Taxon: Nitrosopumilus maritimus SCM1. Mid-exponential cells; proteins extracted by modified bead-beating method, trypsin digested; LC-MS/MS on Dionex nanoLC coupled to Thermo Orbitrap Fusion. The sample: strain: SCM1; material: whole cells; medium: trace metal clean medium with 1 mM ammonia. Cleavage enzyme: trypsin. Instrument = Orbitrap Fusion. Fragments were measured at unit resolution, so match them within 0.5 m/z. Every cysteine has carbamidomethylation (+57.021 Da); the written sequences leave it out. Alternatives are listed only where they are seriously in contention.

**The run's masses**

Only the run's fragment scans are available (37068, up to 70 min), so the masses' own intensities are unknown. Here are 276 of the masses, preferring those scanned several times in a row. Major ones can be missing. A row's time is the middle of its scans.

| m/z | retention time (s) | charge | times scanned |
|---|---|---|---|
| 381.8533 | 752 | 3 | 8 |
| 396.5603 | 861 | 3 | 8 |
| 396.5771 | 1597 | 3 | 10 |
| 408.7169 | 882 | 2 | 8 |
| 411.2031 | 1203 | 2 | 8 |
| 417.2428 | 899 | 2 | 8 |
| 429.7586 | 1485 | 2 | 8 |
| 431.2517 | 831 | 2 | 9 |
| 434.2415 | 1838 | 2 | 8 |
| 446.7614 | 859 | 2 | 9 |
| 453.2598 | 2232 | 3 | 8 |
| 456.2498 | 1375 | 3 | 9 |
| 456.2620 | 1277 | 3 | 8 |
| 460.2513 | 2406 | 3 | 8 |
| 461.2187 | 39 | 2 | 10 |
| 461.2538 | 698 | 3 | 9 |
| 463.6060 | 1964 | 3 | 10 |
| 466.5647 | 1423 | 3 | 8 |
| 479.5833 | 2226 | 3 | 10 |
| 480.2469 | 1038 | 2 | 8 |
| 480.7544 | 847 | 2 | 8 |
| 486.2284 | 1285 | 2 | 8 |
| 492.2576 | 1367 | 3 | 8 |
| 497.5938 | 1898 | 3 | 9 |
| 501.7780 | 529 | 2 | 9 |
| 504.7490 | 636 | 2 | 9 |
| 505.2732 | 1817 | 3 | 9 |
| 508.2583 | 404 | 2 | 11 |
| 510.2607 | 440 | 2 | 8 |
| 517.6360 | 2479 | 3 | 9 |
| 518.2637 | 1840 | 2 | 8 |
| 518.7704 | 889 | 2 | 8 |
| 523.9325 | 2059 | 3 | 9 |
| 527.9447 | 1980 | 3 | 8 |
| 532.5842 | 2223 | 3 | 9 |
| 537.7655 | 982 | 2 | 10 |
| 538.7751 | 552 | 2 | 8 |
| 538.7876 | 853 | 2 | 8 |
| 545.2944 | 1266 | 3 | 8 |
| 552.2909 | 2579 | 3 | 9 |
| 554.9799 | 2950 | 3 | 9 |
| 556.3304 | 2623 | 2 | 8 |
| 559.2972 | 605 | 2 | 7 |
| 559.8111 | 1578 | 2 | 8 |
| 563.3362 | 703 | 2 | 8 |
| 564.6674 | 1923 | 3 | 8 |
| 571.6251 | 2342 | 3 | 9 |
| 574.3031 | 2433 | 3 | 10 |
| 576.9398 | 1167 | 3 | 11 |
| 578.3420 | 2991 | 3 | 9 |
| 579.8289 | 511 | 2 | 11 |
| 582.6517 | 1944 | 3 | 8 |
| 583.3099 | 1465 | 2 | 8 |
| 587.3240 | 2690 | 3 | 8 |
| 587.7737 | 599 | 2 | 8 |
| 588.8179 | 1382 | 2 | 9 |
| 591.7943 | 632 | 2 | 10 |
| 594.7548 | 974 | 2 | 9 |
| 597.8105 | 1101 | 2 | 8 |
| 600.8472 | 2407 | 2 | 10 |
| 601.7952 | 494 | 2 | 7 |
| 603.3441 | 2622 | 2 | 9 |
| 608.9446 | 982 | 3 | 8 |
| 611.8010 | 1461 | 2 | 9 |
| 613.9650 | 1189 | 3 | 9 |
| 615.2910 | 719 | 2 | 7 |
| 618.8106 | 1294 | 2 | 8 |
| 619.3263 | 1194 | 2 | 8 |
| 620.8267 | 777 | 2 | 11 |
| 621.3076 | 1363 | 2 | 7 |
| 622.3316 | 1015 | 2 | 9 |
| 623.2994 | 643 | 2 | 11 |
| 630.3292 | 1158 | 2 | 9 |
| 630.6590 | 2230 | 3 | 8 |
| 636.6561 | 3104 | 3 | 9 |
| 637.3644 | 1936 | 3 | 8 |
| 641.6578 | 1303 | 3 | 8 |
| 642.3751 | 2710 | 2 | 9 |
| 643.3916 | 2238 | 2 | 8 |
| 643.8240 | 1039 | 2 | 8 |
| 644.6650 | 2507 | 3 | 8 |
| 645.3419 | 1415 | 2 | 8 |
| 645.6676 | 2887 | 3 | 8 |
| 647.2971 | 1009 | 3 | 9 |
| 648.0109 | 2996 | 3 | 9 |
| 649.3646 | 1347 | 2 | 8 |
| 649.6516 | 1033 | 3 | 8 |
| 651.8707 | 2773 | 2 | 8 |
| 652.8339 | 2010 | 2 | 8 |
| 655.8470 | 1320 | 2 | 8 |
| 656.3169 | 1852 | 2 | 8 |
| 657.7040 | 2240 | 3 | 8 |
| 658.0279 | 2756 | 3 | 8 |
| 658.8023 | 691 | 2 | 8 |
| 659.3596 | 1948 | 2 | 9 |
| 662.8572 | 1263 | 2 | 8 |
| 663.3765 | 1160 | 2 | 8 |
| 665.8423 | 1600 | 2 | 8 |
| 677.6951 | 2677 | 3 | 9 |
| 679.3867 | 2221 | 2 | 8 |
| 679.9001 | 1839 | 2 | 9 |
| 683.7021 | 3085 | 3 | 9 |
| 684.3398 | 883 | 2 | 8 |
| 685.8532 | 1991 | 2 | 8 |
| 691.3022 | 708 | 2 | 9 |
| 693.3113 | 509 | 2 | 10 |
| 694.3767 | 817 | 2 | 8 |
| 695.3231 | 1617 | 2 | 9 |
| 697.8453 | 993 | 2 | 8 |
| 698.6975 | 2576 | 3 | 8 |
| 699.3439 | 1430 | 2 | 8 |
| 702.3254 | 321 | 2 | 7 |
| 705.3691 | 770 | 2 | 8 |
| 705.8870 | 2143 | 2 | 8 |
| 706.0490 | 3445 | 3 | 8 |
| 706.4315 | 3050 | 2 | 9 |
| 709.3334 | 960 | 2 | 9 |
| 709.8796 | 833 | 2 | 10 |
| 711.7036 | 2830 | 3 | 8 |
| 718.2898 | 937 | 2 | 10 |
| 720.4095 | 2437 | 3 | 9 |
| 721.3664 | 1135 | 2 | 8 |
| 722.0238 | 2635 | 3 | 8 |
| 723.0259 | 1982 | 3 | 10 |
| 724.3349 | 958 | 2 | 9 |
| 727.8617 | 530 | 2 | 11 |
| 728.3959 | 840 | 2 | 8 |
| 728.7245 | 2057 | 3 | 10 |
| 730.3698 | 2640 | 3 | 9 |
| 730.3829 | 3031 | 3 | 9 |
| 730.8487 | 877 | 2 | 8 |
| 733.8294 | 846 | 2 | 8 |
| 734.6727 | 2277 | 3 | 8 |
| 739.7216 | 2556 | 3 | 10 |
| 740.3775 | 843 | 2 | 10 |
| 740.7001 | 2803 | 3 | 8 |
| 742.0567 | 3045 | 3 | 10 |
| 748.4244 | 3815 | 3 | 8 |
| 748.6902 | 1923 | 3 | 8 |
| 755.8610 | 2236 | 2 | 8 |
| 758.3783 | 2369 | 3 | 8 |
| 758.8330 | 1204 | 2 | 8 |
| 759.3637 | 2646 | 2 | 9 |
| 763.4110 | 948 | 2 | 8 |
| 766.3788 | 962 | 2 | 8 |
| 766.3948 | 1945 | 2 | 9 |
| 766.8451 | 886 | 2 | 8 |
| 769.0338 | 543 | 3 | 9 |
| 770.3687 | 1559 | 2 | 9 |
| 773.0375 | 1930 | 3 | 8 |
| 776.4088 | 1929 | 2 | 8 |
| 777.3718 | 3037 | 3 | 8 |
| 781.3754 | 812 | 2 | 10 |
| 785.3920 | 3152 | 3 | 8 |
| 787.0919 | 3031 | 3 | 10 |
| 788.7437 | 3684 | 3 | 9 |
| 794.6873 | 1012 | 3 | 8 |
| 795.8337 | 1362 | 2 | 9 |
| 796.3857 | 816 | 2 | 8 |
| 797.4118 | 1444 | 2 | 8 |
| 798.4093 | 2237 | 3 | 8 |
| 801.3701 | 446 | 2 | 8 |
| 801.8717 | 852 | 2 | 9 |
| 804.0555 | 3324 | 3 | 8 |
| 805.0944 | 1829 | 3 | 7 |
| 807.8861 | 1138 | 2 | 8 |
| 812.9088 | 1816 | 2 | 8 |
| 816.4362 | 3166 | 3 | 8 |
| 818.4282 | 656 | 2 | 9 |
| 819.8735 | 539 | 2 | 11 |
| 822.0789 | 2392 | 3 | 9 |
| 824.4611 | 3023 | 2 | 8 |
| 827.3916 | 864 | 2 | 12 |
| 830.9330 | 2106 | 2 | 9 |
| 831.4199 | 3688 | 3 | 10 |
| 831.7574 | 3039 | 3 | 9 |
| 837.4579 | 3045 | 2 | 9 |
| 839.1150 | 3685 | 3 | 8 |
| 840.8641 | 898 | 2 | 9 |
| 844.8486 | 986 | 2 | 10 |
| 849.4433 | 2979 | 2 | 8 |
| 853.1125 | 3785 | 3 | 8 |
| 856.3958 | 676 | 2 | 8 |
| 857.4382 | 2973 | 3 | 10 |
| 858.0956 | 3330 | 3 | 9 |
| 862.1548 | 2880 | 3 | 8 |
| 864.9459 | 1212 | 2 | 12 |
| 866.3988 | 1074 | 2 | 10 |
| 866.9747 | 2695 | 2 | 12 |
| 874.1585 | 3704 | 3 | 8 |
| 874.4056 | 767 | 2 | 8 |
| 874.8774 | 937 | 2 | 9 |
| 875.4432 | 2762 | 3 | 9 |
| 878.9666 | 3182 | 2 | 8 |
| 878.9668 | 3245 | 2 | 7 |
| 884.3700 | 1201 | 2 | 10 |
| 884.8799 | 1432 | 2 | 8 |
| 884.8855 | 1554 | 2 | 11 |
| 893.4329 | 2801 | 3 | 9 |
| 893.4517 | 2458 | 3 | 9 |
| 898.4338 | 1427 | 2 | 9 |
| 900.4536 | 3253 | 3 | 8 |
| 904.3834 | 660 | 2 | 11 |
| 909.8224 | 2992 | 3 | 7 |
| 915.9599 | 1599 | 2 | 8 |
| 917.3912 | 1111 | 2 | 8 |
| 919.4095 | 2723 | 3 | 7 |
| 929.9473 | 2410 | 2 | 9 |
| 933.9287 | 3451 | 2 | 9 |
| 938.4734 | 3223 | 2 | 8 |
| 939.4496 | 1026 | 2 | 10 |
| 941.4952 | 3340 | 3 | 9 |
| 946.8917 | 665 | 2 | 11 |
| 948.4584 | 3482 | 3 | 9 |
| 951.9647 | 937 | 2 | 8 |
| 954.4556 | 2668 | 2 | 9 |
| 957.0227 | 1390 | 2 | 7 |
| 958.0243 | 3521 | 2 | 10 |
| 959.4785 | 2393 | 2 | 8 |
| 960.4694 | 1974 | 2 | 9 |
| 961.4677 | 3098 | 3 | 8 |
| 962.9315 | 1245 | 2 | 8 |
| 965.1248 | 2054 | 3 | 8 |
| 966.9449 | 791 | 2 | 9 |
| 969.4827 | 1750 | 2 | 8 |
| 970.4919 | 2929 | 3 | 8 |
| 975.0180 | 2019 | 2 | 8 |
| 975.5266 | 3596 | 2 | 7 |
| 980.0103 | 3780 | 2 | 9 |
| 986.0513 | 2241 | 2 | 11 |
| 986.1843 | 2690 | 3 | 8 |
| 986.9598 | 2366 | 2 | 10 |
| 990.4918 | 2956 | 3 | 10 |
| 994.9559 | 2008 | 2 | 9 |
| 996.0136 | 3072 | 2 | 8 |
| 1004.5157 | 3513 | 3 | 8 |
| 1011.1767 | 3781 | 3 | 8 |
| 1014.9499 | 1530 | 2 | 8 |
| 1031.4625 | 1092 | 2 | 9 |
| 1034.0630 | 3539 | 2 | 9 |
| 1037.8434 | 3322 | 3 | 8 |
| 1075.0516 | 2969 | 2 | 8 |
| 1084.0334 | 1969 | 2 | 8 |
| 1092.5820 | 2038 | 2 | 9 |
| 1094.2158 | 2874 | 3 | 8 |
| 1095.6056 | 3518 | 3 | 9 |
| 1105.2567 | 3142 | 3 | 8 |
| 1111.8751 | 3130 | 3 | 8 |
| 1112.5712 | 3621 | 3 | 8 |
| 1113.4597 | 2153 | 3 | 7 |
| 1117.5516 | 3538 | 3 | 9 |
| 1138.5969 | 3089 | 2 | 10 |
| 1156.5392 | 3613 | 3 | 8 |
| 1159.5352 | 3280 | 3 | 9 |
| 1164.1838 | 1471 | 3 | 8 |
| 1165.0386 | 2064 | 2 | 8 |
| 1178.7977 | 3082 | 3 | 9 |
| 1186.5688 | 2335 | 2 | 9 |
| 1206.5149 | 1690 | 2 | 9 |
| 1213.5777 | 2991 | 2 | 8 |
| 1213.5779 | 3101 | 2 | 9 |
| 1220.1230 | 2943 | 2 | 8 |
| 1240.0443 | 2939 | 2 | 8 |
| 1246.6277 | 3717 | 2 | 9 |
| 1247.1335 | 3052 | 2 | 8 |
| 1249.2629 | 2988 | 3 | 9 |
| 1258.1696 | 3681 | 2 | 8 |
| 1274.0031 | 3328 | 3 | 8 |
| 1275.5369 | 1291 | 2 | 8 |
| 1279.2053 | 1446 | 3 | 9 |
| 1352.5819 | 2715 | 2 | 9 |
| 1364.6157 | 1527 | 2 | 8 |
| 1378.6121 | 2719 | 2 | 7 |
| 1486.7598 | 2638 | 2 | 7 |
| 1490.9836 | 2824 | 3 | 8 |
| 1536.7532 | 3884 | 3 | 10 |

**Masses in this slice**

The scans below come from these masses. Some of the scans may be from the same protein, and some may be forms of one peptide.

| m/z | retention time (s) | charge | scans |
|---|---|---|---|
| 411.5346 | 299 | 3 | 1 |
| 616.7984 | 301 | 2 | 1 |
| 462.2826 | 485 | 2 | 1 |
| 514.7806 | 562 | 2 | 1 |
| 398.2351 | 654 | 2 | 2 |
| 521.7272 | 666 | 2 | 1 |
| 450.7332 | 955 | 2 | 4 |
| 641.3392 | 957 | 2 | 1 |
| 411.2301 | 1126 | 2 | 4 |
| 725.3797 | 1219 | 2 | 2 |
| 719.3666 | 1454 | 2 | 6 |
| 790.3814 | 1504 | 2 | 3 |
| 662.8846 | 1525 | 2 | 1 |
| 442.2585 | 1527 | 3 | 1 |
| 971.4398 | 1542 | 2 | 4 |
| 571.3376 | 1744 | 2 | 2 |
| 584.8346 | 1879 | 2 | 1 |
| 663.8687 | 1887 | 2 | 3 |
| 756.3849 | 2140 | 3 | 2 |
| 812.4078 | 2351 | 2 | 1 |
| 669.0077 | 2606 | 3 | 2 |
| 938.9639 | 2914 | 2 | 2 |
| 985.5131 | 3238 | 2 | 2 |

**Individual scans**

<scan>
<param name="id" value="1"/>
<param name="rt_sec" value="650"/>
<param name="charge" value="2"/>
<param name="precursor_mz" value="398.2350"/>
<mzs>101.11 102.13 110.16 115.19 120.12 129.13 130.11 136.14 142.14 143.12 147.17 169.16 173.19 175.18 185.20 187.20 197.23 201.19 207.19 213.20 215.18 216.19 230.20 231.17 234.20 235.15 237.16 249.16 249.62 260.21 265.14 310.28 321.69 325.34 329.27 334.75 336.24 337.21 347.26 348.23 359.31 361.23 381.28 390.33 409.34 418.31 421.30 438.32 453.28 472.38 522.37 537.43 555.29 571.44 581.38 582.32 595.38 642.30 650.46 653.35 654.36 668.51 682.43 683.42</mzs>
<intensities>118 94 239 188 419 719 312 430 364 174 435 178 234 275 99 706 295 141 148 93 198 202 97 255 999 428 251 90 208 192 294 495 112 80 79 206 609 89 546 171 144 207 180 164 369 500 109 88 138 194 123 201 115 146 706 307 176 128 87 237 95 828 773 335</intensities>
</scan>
Peak identities: {"234.20": "y2", "682.43": "y6", "129.13": "y1-H2O", "187.20": "a2", "581.38": "y5", "347.26": "y3", "418.31": "y4", "147.17": "y1", "136.14": "Imm-Y", "683.42": "y6 13C", "582.32": "y5 13C", "197.23": "b2-H2O", "216.19": "y2-H2O", "215.18": "b2", "329.27": "y3-H2O"}
Call: ITYALSK (very high)
From: GDP-mannose 4,6-dehydratase (gmd, A9A1S9)

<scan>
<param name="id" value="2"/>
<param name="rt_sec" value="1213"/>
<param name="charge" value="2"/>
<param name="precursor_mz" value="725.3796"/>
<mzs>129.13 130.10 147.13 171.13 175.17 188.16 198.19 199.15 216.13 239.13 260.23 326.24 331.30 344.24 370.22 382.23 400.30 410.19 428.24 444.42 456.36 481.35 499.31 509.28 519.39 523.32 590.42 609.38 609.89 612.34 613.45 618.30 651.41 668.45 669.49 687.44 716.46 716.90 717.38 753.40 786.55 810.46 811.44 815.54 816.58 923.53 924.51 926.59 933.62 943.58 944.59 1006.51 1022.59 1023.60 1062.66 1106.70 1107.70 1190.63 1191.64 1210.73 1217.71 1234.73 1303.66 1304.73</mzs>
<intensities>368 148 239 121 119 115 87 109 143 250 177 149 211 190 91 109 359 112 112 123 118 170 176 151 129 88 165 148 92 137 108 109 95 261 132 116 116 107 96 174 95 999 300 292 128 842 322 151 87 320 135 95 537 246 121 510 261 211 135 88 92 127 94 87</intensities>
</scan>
Peak identities: {"1106.70": "y9", "129.13": "y1-H2O", "943.58": "y8", "815.54": "y7", "668.45": "y6", "1107.70": "y9 13C", "147.13": "y1", "331.30": "y3", "1190.63": "b10", "344.24": "b3", "260.23": "y2", "926.59": "y8-NH3", "326.24": "b3-H2O", "216.13": "b2", "944.59": "y8 13C", "1191.64": "b10 13C", "669.49": "y6 13C", "816.58": "y7 13C", "1234.73": "y10", "444.42": "y4", "716.46": "prec-H2O++", "188.16": "a2", "199.15": "b2-NH3", "618.30": "b5-NH3", "651.41": "y6-NH3", "1006.51": "b8", "1303.66": "b11", "1217.71": "y10-NH3", "198.19": "b2-H2O", "1304.73": "b11 13C"}
Call: NTQYQFSHIAIK (very high)
From: Uncharacterized protein (Nmar_1059, A9A4H7)

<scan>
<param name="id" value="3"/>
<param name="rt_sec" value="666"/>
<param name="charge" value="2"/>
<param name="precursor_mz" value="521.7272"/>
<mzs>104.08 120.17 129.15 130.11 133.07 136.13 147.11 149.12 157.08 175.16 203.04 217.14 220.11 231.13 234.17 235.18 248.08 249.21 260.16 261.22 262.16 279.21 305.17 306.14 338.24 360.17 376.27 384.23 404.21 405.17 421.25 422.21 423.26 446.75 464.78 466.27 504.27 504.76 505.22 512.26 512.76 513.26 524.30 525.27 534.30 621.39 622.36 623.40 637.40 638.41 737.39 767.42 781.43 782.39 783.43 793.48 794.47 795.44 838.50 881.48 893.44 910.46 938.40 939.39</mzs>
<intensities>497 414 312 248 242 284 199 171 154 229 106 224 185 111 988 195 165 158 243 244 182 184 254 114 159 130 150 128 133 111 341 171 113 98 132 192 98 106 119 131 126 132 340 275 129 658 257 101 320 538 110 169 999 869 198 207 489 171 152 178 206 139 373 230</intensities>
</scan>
Peak identities: {"781.43": "y7", "234.17": "a2", "621.39": "y6", "120.17": "Imm-F", "421.25": "y4", "129.15": "y1-H2O", "261.22": "y3", "147.11": "y1", "262.16": "b2", "422.21": "b3", "910.46": "y8-H2O", "404.21": "b3-H2O or y4-NH3", "464.78": "y8++", "534.30": "y5", "512.76": "prec-H2O++"}
Call: NFCSLCGGK (very high)
From: Uncharacterized protein (Nmar_1031, A9A3J5)

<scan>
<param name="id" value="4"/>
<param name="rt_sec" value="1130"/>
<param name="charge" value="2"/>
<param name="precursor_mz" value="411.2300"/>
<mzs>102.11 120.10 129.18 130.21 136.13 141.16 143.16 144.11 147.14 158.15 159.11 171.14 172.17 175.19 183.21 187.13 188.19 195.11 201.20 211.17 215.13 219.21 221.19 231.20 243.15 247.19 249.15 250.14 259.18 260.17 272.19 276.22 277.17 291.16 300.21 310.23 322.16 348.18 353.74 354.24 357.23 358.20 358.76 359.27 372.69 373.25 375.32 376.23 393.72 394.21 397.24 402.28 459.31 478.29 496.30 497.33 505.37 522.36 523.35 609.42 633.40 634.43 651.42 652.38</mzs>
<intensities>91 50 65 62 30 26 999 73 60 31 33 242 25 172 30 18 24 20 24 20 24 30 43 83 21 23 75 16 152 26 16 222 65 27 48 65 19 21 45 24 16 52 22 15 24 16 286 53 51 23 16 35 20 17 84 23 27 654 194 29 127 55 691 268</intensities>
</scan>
Peak identities: {"143.16": "a2", "651.42": "y5", "522.36": "y4", "375.32": "y3", "652.38": "y5 13C", "171.14": "b2", "276.22": "y2", "523.35": "y4 13C", "175.19": "y1", "259.18": "y2-NH3", "633.40": "y5-H2O", "376.23": "y3 13C", "120.10": "Imm-F", "300.21": "b3", "158.15": "y1-NH3", "505.37": "y4-NH3", "272.19": "a3"}
Call: GLEFVTR (very high)
From: GDP-mannose 4,6-dehydratase (gmd, A9A1S9)

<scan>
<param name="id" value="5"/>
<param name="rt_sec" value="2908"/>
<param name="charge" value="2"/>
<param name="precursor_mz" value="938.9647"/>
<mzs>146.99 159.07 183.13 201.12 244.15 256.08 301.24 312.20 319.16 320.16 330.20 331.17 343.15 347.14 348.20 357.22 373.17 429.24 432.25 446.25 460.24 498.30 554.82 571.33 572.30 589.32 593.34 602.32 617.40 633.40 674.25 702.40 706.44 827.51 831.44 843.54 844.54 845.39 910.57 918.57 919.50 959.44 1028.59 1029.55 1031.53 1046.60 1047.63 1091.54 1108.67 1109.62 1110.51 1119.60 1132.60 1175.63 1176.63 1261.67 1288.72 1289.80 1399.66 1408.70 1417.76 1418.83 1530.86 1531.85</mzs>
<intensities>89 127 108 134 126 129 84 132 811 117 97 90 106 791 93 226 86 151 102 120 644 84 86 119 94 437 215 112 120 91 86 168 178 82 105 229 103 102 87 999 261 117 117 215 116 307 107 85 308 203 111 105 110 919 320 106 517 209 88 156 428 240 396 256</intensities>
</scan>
Peak identities: {"918.57": "y8", "1175.63": "y10", "319.16": "a2", "347.14": "b2", "460.24": "b3", "1288.72": "y11", "589.32": "b4", "1417.76": "y12", "1530.86": "y13", "1176.63": "y10 13C", "1046.60": "y9", "919.50": "y8 13C", "1531.85": "y13 13C", "1418.83": "y12 13C", "593.34": "y5", "1029.55": "y9-NH3", "1289.80": "y11 13C", "706.44": "y6", "702.40": "b5", "429.24": "y4-NH3", "159.07": "Imm-W", "446.25": "y4", "571.33": "b4-H2O", "959.44": "b7", "1028.59": "y9-H2O", "1047.63": "y9 13C", "831.44": "b6", "432.25": "a3"}
Call: CWLEIEQPDIFEGIK (very high)
From: Cobalamin (Vitamin B12) biosynthesis CbiX protein (Nmar_0081, A9A120)

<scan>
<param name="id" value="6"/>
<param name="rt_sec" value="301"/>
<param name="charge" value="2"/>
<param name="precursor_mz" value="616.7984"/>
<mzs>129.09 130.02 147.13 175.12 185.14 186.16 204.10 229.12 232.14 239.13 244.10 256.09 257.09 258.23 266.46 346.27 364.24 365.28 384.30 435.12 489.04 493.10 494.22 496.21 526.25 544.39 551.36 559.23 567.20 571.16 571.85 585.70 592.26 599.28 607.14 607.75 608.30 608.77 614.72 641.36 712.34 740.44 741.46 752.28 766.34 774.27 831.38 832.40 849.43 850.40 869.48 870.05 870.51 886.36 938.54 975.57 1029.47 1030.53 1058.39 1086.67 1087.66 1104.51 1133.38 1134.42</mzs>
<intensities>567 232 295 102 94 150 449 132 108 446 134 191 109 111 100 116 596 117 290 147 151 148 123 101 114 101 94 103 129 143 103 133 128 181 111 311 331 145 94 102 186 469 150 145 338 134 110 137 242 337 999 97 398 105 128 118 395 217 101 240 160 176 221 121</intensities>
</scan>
Peak identities: {"869.48": "b7", "364.24": "y3", "129.09": "y1-H2O", "740.44": "b6", "204.10": "y2", "239.13": "b2-NH3", "1029.47": "b8", "607.75": "prec-H2O++", "147.13": "y1", "384.30": "b3", "849.43": "y7", "1086.67": "b9", "1030.53": "b8 13C", "256.09": "b2", "1087.66": "b9 13C", "741.46": "b6 13C", "186.16": "y2-H2O", "752.28": "y6", "832.40": "y7-NH3", "592.26": "y5", "365.28": "y3 13C", "346.27": "y3-H2O", "831.38": "y7-H2O", "641.36": "b5"}
Call: VRQPCVECGK (very high)
From: Uncharacterized protein (Nmar_1031, A9A3J5)

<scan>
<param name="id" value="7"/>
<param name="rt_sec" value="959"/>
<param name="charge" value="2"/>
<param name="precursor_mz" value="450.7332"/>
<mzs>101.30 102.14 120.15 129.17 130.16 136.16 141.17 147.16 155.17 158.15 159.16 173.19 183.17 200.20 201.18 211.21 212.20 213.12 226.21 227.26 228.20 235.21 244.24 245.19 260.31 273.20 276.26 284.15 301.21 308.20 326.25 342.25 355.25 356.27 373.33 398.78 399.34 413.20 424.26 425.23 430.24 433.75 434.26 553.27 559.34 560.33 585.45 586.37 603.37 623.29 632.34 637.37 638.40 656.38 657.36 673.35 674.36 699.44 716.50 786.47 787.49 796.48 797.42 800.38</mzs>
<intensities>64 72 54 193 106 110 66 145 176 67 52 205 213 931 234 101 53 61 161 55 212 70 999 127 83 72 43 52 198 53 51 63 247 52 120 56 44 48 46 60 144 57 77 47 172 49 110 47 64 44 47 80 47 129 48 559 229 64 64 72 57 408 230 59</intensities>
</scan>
Peak identities: {"244.24": "y2", "200.20": "a2", "673.35": "y5", "355.25": "y3-H2O", "674.36": "y5 13C", "228.20": "b2", "129.17": "y1-H2O", "559.34": "y4", "226.21": "y2-H2O", "147.16": "y1", "656.38": "y5-NH3", "373.33": "y3", "211.21": "b2-NH3", "786.47": "y6", "342.25": "b3", "560.33": "y4 13C", "657.36": "b5"}
Call: NLNWEPK (very high)
From: GDP-mannose 4,6-dehydratase (gmd, A9A1S9)

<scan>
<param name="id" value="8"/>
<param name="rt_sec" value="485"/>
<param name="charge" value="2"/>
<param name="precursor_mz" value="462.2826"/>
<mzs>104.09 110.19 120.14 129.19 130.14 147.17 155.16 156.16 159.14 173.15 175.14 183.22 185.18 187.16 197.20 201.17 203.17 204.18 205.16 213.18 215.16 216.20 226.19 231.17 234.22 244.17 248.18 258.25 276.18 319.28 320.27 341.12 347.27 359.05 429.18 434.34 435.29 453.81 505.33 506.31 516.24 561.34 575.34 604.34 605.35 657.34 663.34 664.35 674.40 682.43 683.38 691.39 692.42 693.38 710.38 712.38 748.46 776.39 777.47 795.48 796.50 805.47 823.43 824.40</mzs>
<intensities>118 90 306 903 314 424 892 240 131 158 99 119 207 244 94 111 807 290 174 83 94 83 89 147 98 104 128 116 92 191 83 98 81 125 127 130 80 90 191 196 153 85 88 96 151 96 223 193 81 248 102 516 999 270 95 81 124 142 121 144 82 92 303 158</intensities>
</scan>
Relative to scan 1, the neutral mass is about 128.10 Da heavier. Shared peaks include scan 1's y1, y2, y3 and y6.
Peak identities: {"129.19": "y1-H2O", "147.17": "y1", "682.43": "y6", "506.31": "b4", "795.48": "y7", "683.38": "y6 13C", "234.22": "y2", "796.50": "y7 13C", "347.27": "y3"}
Call: KITYALSK (high)
From: GDP-mannose 4,6-dehydratase (gmd, A9A1S9)

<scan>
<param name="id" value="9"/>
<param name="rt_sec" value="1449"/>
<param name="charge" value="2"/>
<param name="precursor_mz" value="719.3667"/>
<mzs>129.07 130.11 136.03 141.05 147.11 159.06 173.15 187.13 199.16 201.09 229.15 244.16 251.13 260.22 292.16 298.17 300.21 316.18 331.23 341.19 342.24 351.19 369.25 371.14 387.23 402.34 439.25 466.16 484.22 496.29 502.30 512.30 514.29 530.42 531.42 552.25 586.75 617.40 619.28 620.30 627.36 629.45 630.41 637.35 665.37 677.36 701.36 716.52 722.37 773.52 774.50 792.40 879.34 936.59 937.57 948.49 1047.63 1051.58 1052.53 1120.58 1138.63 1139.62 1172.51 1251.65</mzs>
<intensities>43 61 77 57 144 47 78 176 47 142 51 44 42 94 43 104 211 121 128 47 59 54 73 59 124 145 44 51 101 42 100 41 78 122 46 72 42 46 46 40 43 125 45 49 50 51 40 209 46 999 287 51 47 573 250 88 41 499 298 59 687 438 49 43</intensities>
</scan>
Peak identities: {"773.52": "y8", "1138.63": "y11", "936.59": "y9", "1051.58": "y10", "1139.62": "y11 13C", "1052.53": "y10 13C", "774.50": "y8 13C", "937.57": "y9 13C", "300.21": "b3", "716.52": "y7", "187.13": "b2", "402.34": "y4", "147.11": "y1", "331.23": "y3", "629.45": "y6", "387.23": "b4", "530.42": "y5", "484.22": "b5-H2O", "502.30": "b5", "260.22": "y2", "136.03": "Imm-Y", "369.25": "b4-H2O", "130.11": "y1-NH3", "1120.58": "y11-H2O", "792.40": "b8-NH3", "665.37": "b6", "637.35": "a6", "159.06": "a2", "531.42": "y5 13C", "722.37": "b7", "630.41": "y6 13C", "1251.65": "y12", "129.07": "y1-H2O", "512.30": "y5-H2O"}
Call: ADLSDYGSVQAAIK (very high)
From: GDP-mannose 4,6-dehydratase (gmd, A9A1S9)

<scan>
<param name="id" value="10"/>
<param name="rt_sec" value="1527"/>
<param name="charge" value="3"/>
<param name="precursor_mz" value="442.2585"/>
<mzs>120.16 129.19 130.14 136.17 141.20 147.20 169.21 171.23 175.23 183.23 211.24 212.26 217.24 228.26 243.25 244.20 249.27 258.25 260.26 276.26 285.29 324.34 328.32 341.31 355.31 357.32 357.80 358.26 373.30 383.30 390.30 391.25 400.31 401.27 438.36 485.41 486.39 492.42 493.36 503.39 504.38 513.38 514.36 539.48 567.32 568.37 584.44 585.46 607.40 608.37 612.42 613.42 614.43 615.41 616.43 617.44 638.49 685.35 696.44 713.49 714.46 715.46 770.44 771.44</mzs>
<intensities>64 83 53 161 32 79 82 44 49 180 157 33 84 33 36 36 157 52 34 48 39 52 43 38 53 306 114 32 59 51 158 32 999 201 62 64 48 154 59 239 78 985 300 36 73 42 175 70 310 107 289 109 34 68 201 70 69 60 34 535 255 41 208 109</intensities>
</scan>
Peak identities: {"400.31": "b3", "513.38": "b4", "713.49": "y6", "357.32": "y6++", "514.36": "b4 13C", "612.42": "b5", "714.46": "y6 13C", "503.39": "y4", "401.27": "b3 13C", "616.43": "y5", "390.30": "y3", "613.42": "b5 13C", "129.19": "a1 or y1-H2O", "147.20": "y1", "504.38": "y4 13C", "617.44": "y5 13C", "373.30": "y3-NH3", "355.31": "b6++", "258.25": "y2-H2O", "383.30": "b3-NH3", "276.26": "y2", "285.29": "b2", "391.25": "y3 13C"}
Call: RQDLVPLLNEK (very high)
From: Uncharacterized protein (Nmar_1059, A9A4H7)

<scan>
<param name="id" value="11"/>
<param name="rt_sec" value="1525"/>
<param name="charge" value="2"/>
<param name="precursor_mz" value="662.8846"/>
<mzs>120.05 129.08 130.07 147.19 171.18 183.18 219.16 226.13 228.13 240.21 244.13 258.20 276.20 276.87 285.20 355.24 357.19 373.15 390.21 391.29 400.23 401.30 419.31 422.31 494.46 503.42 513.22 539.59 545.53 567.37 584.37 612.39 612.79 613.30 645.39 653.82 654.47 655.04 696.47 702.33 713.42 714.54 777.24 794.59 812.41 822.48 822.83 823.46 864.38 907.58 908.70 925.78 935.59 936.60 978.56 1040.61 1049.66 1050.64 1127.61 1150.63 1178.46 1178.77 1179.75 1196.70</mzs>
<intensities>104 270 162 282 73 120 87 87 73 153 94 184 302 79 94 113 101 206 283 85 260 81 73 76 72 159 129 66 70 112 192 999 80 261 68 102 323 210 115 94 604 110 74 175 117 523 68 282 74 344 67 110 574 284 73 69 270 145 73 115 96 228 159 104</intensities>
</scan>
The same neutral mass as scan 10, in a different charge state and at about the same time. Recurring here: scan 10's b5, b6++, y1, y2, y3, y4, y6 and y6++.
Peak identities: {"612.39": "b5", "713.42": "y6", "935.59": "b8", "822.48": "b7", "907.58": "a8 or y8-H2O", "276.20": "y2", "936.60": "b8 13C", "390.21": "y3", "147.19": "y1", "129.08": "a1 or y1-H2O", "1049.66": "b9", "400.23": "b3", "1178.77": "b10", "373.15": "y3-NH3", "584.37": "a5", "258.20": "y2-H2O", "794.59": "y7-H2O or a7", "1179.75": "b10 13C", "503.42": "y4", "1050.64": "b9 13C", "513.22": "b4", "812.41": "y7", "696.47": "y6-NH3", "355.24": "b6++", "714.54": "y6 13C", "653.82": "prec-H2O++", "357.19": "y6++", "285.20": "b2", "391.29": "y3 13C", "401.30": "b3 13C", "1040.61": "y9"}
Call: RQDLVPLLNEK (very high)
From: Uncharacterized protein (Nmar_1059, A9A4H7)

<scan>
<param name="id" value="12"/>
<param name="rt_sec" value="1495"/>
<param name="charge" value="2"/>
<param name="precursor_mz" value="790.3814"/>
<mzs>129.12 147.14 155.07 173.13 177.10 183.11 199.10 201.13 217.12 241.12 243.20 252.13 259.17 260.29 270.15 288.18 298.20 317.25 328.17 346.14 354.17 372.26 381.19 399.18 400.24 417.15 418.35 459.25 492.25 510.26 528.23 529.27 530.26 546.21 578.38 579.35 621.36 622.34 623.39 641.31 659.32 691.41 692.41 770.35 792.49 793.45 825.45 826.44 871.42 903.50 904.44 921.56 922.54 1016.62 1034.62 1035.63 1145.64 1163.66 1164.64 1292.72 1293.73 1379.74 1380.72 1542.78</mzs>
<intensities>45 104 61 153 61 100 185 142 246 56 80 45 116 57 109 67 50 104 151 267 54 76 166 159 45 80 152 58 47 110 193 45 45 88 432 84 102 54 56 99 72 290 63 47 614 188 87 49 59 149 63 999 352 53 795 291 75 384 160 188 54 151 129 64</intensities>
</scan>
Peak identities: {"921.56": "y8", "1034.62": "y9", "792.49": "y7", "578.38": "y5", "1163.66": "y10", "922.54": "y8 13C", "1035.63": "y9 13C", "691.41": "y6", "528.23": "b5-H2O", "793.45": "y7 13C", "1292.72": "y11", "1164.64": "y10 13C", "399.18": "b4-H2O", "173.13": "a2", "418.35": "y4", "1379.74": "y12", "903.50": "y8-H2O", "201.13": "b2", "1380.72": "y12 13C", "270.15": "b3-H2O", "147.14": "y1", "317.25": "y3", "183.11": "b2-H2O", "641.31": "b6-H2O", "546.21": "b5", "579.35": "y5 13C", "417.15": "b4", "243.20": "y2-NH3", "1145.64": "y10-H2O", "659.32": "b6", "288.18": "b3", "692.41": "y6 13C", "871.42": "b8-H2O", "1293.73": "y11 13C", "1016.62": "y9-H2O", "770.35": "b7-H2O", "129.12": "y1-H2O"}
Call: EASEELETICTGIK (very high)
From: Cobalamin (Vitamin B12) biosynthesis CbiX protein (Nmar_0081, A9A120)

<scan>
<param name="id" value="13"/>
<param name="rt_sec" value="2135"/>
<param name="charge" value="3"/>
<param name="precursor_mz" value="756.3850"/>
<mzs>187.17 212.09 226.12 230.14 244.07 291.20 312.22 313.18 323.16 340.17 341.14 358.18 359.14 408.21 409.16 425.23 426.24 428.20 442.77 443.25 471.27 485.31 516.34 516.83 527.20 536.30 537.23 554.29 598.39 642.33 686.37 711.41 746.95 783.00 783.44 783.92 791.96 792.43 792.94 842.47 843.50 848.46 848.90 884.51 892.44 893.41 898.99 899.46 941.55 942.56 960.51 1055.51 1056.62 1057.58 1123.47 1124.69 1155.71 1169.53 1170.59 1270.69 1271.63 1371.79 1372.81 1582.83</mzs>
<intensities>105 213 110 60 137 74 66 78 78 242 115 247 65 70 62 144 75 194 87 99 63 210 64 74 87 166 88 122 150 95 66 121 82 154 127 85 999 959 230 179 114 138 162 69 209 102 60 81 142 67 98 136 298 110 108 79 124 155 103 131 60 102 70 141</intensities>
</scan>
Peak identities: {"791.96": "y15++", "1056.62": "y10", "358.18": "b3", "340.17": "b3-H2O", "485.31": "y5", "892.44": "b16++", "428.20": "y4", "842.47": "y8", "848.90": "y16++", "783.00": "y15-H2O++", "598.39": "y6", "941.55": "y9", "1582.83": "y15", "244.07": "b2", "1270.69": "y12", "1155.71": "y11", "554.29": "b5-H2O", "711.41": "y7", "843.50": "y8 13C", "1057.58": "y10 13C", "226.12": "b2-H2O", "1371.79": "y13", "443.25": "a4", "899.46": "y17++", "291.20": "y3", "1372.81": "y13 13C", "942.56": "y9 13C", "686.37": "y13++", "359.14": "b3 13C", "471.27": "b4", "1271.63": "y12 13C"}
Call: ENNITLPNTDVDVMIIGHGSK (very high)
From: Cobalamin (Vitamin B12) biosynthesis CbiX protein (Nmar_0081, A9A120)

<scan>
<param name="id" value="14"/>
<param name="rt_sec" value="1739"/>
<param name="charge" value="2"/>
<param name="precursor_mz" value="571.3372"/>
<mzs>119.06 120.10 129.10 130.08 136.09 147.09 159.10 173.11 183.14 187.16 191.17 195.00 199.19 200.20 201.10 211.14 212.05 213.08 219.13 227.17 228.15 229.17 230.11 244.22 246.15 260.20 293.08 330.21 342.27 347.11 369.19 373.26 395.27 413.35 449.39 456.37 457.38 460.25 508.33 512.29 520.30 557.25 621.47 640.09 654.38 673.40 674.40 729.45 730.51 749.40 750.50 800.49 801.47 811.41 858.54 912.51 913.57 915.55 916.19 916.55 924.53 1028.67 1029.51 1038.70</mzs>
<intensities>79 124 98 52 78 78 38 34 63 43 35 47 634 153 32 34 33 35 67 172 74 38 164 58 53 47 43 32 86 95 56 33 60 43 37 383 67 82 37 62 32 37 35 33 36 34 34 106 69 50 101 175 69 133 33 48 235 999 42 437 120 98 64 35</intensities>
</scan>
Peak identities: {"915.55": "y8", "199.19": "a2", "456.37": "y4", "800.49": "y7", "227.17": "b2", "729.45": "y6", "1028.67": "y9", "129.10": "y1-H2O", "342.27": "b3", "147.09": "y1", "801.47": "y7 13C", "457.38": "y4 13C", "1029.51": "y9 13C", "395.27": "b4-H2O", "246.15": "y2", "413.35": "b4"}
Call: IIDACLPIVK (very high)
From: Uncharacterized protein (Nmar_1059, A9A4H7)

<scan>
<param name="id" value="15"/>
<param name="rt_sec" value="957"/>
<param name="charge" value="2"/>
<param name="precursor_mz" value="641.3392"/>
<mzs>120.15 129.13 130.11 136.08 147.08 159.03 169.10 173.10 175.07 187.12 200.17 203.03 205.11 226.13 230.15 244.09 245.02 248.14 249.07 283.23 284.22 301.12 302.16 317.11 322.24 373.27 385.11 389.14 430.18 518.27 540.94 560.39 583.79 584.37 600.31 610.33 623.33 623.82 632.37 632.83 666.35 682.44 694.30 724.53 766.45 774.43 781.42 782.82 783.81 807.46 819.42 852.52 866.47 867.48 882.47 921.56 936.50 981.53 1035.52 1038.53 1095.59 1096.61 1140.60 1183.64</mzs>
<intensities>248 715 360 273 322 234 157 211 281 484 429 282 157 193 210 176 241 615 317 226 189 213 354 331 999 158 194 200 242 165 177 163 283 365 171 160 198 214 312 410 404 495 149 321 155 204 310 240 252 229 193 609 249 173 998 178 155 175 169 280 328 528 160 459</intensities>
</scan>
Peak identities: {"129.13": "y1-H2O", "248.14": "y2", "852.52": "y7", "317.11": "b3", "147.08": "y1", "724.53": "y6", "632.37": "prec-H2O++", "583.79": "y10++", "203.03": "b2", "175.07": "a2", "120.15": "Imm-F", "430.18": "b4", "230.15": "y2-H2O", "774.43": "b7", "921.56": "b8"}
Call: DSNLKDTFITK (very high)
From: Cobalamin (Vitamin B12) biosynthesis CbiX protein (Nmar_0081, A9A120)

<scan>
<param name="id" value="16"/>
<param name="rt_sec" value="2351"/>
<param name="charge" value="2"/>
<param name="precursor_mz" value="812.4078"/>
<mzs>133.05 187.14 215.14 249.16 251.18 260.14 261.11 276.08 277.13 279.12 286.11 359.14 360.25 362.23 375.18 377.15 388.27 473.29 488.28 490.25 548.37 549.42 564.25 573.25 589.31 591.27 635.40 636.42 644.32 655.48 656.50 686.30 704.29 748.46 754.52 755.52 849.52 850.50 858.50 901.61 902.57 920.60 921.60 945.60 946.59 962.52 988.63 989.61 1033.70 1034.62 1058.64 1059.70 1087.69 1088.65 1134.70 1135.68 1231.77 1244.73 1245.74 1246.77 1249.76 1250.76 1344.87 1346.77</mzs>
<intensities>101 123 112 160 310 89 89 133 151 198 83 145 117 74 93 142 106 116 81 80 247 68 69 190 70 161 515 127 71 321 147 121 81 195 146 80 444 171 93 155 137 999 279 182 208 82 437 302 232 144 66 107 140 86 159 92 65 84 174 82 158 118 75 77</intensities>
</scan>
Peak identities: {"920.60": "y8", "635.40": "y5", "849.52": "y7", "921.60": "y8 13C", "548.37": "y4", "1033.70": "y9", "748.46": "y6", "573.25": "b5-H2O", "850.50": "y7 13C", "591.27": "b5", "1134.70": "y10", "1249.76": "y11", "1034.62": "y9 13C", "636.42": "y5 13C", "187.14": "a2", "686.30": "b6-H2O", "1250.76": "y11 13C", "215.14": "b2", "858.50": "b8-H2O", "375.18": "b3", "1135.68": "y10 13C", "704.29": "b6", "490.25": "b4", "549.42": "y4 13C", "1058.64": "b10-H2O", "1231.77": "y11-H2O"}
Call: DVCDTIATISPYIR (very high)
From: Uncharacterized protein (Nmar_1059, A9A4H7)

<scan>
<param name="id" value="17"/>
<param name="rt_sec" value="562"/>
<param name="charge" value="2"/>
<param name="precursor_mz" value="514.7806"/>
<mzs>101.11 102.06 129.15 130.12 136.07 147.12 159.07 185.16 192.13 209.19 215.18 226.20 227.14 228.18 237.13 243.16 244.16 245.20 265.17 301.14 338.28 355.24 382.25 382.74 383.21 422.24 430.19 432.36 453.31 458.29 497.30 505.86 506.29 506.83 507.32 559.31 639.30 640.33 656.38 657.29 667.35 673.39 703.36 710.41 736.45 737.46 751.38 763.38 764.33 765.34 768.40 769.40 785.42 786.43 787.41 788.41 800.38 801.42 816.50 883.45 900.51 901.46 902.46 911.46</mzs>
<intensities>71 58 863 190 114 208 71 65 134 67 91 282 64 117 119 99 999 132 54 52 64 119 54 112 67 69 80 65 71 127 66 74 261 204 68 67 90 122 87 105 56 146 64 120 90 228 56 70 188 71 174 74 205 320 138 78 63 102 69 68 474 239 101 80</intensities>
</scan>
Against scan 7, this peptide measures about 128.09 Da heavier. Recurring here: that scan's y1, y2, y4, y5 and y6. Shifted by that mass: that scan's b5 to 785.42 (b6 here).
Peak identities: {"244.16": "y2", "129.15": "y1-H2O", "900.51": "y7", "786.43": "y6", "226.20": "y2-H2O or b2-NH3", "901.46": "y7 13C", "147.12": "y1", "785.42": "b6", "768.40": "b6-NH3 or y6-H2O", "673.39": "y5", "787.41": "y6 13C", "355.24": "y3-H2O", "243.16": "b2", "215.18": "a2", "639.30": "b5-NH3", "656.38": "b5", "505.86": "prec-H2O++", "101.11": "a1", "453.31": "b4-NH3", "159.07": "Imm-W", "883.45": "y7-NH3", "559.31": "y4", "338.28": "b3-H2O"}
Call: KNLNWEPK (very high)
From: GDP-mannose 4,6-dehydratase (gmd, A9A1S9)

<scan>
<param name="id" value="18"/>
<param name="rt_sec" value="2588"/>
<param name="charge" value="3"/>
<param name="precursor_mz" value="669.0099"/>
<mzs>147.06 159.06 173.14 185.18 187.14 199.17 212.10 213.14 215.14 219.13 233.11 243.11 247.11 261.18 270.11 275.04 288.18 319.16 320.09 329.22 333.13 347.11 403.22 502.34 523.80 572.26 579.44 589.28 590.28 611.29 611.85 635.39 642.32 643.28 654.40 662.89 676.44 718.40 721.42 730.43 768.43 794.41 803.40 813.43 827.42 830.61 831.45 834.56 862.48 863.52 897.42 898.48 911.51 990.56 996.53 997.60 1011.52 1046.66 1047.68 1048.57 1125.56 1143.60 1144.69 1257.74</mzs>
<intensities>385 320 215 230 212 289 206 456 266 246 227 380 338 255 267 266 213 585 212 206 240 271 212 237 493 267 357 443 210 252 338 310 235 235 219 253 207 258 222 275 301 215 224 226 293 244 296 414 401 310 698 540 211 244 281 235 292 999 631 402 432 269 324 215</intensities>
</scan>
Compared with scan 5, this peptide measures about 128.09 Da heavier. Shared peaks include scan 5's b2, b4 and b6. Moved by the same mass: scan 5's y5 to 721.42 (y6 here), y6 to 834.56 (y7 here), y8 to 1046.66 (y9 here).
Peak identities: {"1046.66": "y9", "1047.68": "y9 13C", "319.16": "a2", "523.80": "y9++", "589.28": "b4", "834.56": "y7", "147.06": "y1", "159.06": "Imm-W", "831.45": "b6", "347.11": "b2", "813.43": "b6-H2O", "803.40": "a6", "721.42": "y6", "590.28": "b4 13C", "329.22": "b2-H2O"}
Call: CWLEIEQPDIFEGIKK (very high)
From: Cobalamin (Vitamin B12) biosynthesis CbiX protein (Nmar_0081, A9A120)

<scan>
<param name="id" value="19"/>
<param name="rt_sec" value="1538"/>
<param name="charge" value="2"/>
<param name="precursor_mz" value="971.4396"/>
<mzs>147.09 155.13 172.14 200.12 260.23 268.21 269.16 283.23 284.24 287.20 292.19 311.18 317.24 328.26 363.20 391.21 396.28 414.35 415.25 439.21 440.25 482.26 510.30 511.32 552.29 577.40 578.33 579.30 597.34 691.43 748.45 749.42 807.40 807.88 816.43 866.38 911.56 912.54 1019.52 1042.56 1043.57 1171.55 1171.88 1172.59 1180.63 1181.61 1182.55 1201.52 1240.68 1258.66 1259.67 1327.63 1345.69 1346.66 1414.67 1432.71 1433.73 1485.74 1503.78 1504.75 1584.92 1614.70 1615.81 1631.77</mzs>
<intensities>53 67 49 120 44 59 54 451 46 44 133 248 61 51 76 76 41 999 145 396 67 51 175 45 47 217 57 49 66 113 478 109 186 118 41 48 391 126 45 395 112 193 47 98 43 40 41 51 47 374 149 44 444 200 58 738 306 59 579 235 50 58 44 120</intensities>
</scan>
Peak identities: {"414.35": "y4", "1432.71": "y13", "1503.78": "y14", "748.45": "y7", "283.23": "a2", "1345.69": "y12", "439.21": "b3", "1042.56": "y9", "911.56": "y8", "1258.66": "y11", "1433.73": "y13 13C", "311.18": "b2", "1504.75": "y14 13C", "577.40": "y5", "1346.66": "y12 13C", "1171.55": "y10", "807.40": "y15-H2O++", "510.30": "b4", "1259.67": "y11 13C", "415.25": "y4 13C", "912.54": "y8 13C", "1631.77": "y15", "691.43": "y6", "1043.57": "y9 13C", "749.42": "y7 13C", "440.25": "b3 13C", "597.34": "b5", "317.24": "y3", "1485.74": "y14-H2O", "1414.67": "y13-H2O", "1614.70": "y15-NH3", "578.33": "y5 13C", "147.09": "y1", "482.26": "a4", "1240.68": "y11-H2O", "511.32": "b4 13C", "1615.81": "y15-NH3 13C", "1327.63": "y12-H2O", "260.23": "y2", "396.28": "y4-H2O", "816.43": "y15++"}
Call: FYQASSSEMYGNYPGIK (very high)
From: GDP-mannose 4,6-dehydratase (gmd, A9A1S9)

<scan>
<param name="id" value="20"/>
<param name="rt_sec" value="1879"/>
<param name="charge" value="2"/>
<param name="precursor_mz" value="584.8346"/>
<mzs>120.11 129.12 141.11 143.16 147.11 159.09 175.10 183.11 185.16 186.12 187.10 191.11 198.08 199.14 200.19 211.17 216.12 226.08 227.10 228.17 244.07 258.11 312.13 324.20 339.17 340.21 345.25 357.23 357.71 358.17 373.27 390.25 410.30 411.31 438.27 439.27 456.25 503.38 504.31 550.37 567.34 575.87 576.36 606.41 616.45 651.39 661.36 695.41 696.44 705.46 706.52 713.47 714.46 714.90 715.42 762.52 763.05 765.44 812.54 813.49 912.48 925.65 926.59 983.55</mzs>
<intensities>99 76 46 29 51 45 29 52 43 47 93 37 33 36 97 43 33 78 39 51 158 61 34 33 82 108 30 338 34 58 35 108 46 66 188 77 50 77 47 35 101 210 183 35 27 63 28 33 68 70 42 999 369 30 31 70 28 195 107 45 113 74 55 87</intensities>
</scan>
Relative to scan 10, this peptide measures about 156.10 Da lighter. Recurring here: that scan's y1, y3, y4, y5 and y6. Shifted by that mass: scan 10's b3 to 244.07 (b2 here), b4 to 357.23 (b3 here), b5 to 456.25 (b4 here).
Peak identities: {"713.47": "y6", "714.46": "y6 13C", "357.23": "b3", "575.87": "prec-H2O++", "438.27": "b4-H2O", "244.07": "b2", "340.21": "b3-NH3", "390.25": "y3", "812.54": "y7", "339.17": "b3-H2O", "226.08": "b2-H2O", "503.38": "y4", "129.12": "y1-H2O", "925.65": "y8", "762.52": "b7-NH3", "696.44": "y6-NH3", "258.11": "y2-H2O", "926.59": "y8 13C", "147.11": "y1", "456.25": "b4", "813.49": "y7 13C", "373.27": "y3-NH3", "216.12": "a2", "695.41": "y6-H2O", "616.45": "y5"}
Call: QDLVPLLNEK (very high)
From: Uncharacterized protein (Nmar_1059, A9A4H7)

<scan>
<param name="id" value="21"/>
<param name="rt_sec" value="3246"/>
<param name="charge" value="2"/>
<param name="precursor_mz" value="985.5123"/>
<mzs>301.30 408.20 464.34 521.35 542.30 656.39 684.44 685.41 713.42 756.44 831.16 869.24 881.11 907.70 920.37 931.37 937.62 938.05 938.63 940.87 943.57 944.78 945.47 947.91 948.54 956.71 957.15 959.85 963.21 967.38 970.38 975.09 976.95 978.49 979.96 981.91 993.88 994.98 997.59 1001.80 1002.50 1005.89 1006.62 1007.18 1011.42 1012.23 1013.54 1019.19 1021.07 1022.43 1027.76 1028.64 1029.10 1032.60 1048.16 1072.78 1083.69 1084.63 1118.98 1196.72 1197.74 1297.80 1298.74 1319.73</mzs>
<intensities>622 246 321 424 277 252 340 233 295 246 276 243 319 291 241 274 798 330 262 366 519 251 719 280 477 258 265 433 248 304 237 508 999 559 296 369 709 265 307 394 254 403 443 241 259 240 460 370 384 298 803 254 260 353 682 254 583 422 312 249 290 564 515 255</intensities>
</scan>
Peak identities: {"976.95": "prec-H2O++", "301.30": "y3", "1083.69": "y9", "1297.80": "y11", "1298.74": "y11 13C", "1084.63": "y9 13C", "464.34": "y4", "542.30": "b5-H2O", "1196.72": "y10", "756.44": "b7-H2O"}
Call: EDIDSLTIVPYFLYPGK (high)
From: Cobalamin (Vitamin B12) biosynthesis CbiX protein (Nmar_0081, A9A120)

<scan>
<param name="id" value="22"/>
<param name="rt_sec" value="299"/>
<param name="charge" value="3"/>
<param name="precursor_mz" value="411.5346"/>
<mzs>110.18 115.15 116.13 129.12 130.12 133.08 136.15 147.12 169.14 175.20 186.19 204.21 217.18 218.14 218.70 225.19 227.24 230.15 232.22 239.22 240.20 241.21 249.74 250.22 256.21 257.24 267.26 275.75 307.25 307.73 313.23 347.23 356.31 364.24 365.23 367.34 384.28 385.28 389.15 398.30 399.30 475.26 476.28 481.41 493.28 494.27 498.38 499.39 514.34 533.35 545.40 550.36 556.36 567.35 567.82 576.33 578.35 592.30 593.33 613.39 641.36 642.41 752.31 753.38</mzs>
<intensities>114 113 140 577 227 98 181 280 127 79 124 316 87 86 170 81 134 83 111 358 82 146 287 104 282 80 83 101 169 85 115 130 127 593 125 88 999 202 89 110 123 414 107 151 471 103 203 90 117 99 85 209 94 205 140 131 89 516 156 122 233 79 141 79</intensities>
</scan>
The same neutral mass as scan 6, at another charge and at about the same time. Recurring here: scan 6's b2, b3, b5, y1, y2, y3, y5 and y6.
Peak identities: {"384.28": "b3", "364.24": "y3", "592.30": "y5", "493.28": "y4", "475.26": "y4-H2O", "239.22": "b2-NH3", "204.21": "y2", "256.21": "b2", "147.12": "y1", "641.36": "b5", "567.35": "y9++", "385.28": "b3 13C", "593.33": "y5 13C", "481.41": "b4", "241.21": "b4++", "752.31": "y6", "356.31": "a3", "365.23": "y3 13C", "186.19": "y2-H2O", "476.28": "y4-H2O 13C", "494.27": "y4 13C", "753.38": "y6 13C", "642.41": "b5 13C"}
Call: VRQPCVECGK (very high)
From: Uncharacterized protein (Nmar_1031, A9A3J5)

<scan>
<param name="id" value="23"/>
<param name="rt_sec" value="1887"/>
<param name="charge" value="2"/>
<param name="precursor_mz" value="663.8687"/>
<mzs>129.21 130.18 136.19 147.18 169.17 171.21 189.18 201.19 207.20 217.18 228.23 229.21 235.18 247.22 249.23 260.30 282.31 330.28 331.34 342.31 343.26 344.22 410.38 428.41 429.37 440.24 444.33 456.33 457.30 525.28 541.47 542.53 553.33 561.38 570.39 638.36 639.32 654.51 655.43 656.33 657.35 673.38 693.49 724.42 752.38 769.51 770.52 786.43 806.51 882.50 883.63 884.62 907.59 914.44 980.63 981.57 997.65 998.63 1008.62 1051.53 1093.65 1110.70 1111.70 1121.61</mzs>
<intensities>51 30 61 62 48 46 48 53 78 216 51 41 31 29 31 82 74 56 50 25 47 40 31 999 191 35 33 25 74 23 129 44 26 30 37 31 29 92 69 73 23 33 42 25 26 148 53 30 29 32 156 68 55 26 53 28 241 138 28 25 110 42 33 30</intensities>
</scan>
Peak identities: {"428.41": "y4", "997.65": "y9", "217.18": "b2", "429.37": "y4 13C", "883.63": "y8", "769.51": "y7", "998.63": "y9 13C", "541.47": "y5", "1093.65": "y10-NH3", "654.51": "y6", "260.30": "y2", "656.33": "b6-NH3", "884.62": "y8 13C", "147.18": "y1", "330.28": "b3", "980.63": "y9-NH3", "770.52": "y7 13C", "129.21": "y1-H2O", "331.34": "y3", "189.18": "a2", "542.53": "y5 13C", "1110.70": "y10", "673.38": "b6", "444.33": "b4", "1111.70": "y10 13C", "882.50": "b8-NH3", "410.38": "y4-H2O", "786.43": "b7", "981.57": "y9-NH3 13C", "657.35": "b6-NH3 13C"}
Call: TDINNDLIPALK (very high)
From: Cobalamin (Vitamin B12) biosynthesis CbiX protein (Nmar_0081, A9A120)

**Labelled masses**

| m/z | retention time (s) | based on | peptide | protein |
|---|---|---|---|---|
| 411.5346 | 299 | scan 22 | VRQPCVECGK | Uncharacterized protein (A9A3J5) |
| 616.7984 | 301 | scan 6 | VRQPCVECGK | Uncharacterized protein (A9A3J5) |
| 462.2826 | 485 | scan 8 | KITYALSK | gmd |
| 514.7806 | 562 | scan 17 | KNLNWEPK | gmd |
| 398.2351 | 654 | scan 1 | ITYALSK | gmd |
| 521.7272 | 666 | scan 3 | NFCSLCGGK | Uncharacterized protein (A9A3J5) |
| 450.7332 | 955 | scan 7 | NLNWEPK | gmd |
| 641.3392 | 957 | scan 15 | DSNLKDTFITK | Cobalamin (Vitamin B12) biosynthesis CbiX protein (A9A120) |
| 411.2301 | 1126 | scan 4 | GLEFVTR | gmd |
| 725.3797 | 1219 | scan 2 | NTQYQFSHIAIK | Uncharacterized protein (A9A4H7) |
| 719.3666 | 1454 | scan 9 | ADLSDYGSVQAAIK | gmd |
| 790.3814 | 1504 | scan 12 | EASEELETICTGIK | Cobalamin (Vitamin B12) biosynthesis CbiX protein (A9A120) |
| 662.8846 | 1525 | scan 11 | RQDLVPLLNEK | Uncharacterized protein (A9A4H7) |
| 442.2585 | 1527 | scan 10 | RQDLVPLLNEK | Uncharacterized protein (A9A4H7) |
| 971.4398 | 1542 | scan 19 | FYQASSSEMYGNYPGIK | gmd |
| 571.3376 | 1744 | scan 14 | IIDACLPIVK | Uncharacterized protein (A9A4H7) |
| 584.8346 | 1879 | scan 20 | QDLVPLLNEK | Uncharacterized protein (A9A4H7) |
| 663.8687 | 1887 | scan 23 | TDINNDLIPALK | Cobalamin (Vitamin B12) biosynthesis CbiX protein (A9A120) |
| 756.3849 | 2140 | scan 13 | ENNITLPNTDVDVMIIGHGSK | Cobalamin (Vitamin B12) biosynthesis CbiX protein (A9A120) |
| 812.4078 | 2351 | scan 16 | DVCDTIATISPYIR | Uncharacterized protein (A9A4H7) |
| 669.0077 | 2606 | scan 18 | CWLEIEQPDIFEGIKK | Cobalamin (Vitamin B12) biosynthesis CbiX protein (A9A120) |
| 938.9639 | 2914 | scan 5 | CWLEIEQPDIFEGIK | Cobalamin (Vitamin B12) biosynthesis CbiX protein (A9A120) |
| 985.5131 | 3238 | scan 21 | EDIDSLTIVPYFLYPGK | Cobalamin (Vitamin B12) biosynthesis CbiX protein (A9A120) |

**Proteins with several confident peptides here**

- Scans 1, 4, 7, 8, 9, 17 and 19: 7 peptides of GDP-mannose 4,6-dehydratase (gmd, A9A1S9). These scans cover residues 57-70, 120-136, 184-198 and 294-301 of its 327 residues.
- Scans 2, 10, 11, 14, 16 and 20: 5 peptides of Uncharacterized protein (Nmar_1059, A9A4H7). These scans cover residues 8-21, 38-60 and 112-121 of its 124 residues.
- Scans 3, 6 and 22: 2 peptides of Uncharacterized protein (Nmar_1031, A9A3J5). These scans cover residues 51-60 and 97-105 of its 136 residues.
- Scans 5, 12, 13, 15, 18, 21 and 23: 7 peptides of Cobalamin (Vitamin B12) biosynthesis CbiX protein (Nmar_0081, A9A120). These scans cover residues 16-29, 59-75, 121-141, 166-181 and 205-227 of its 250 residues.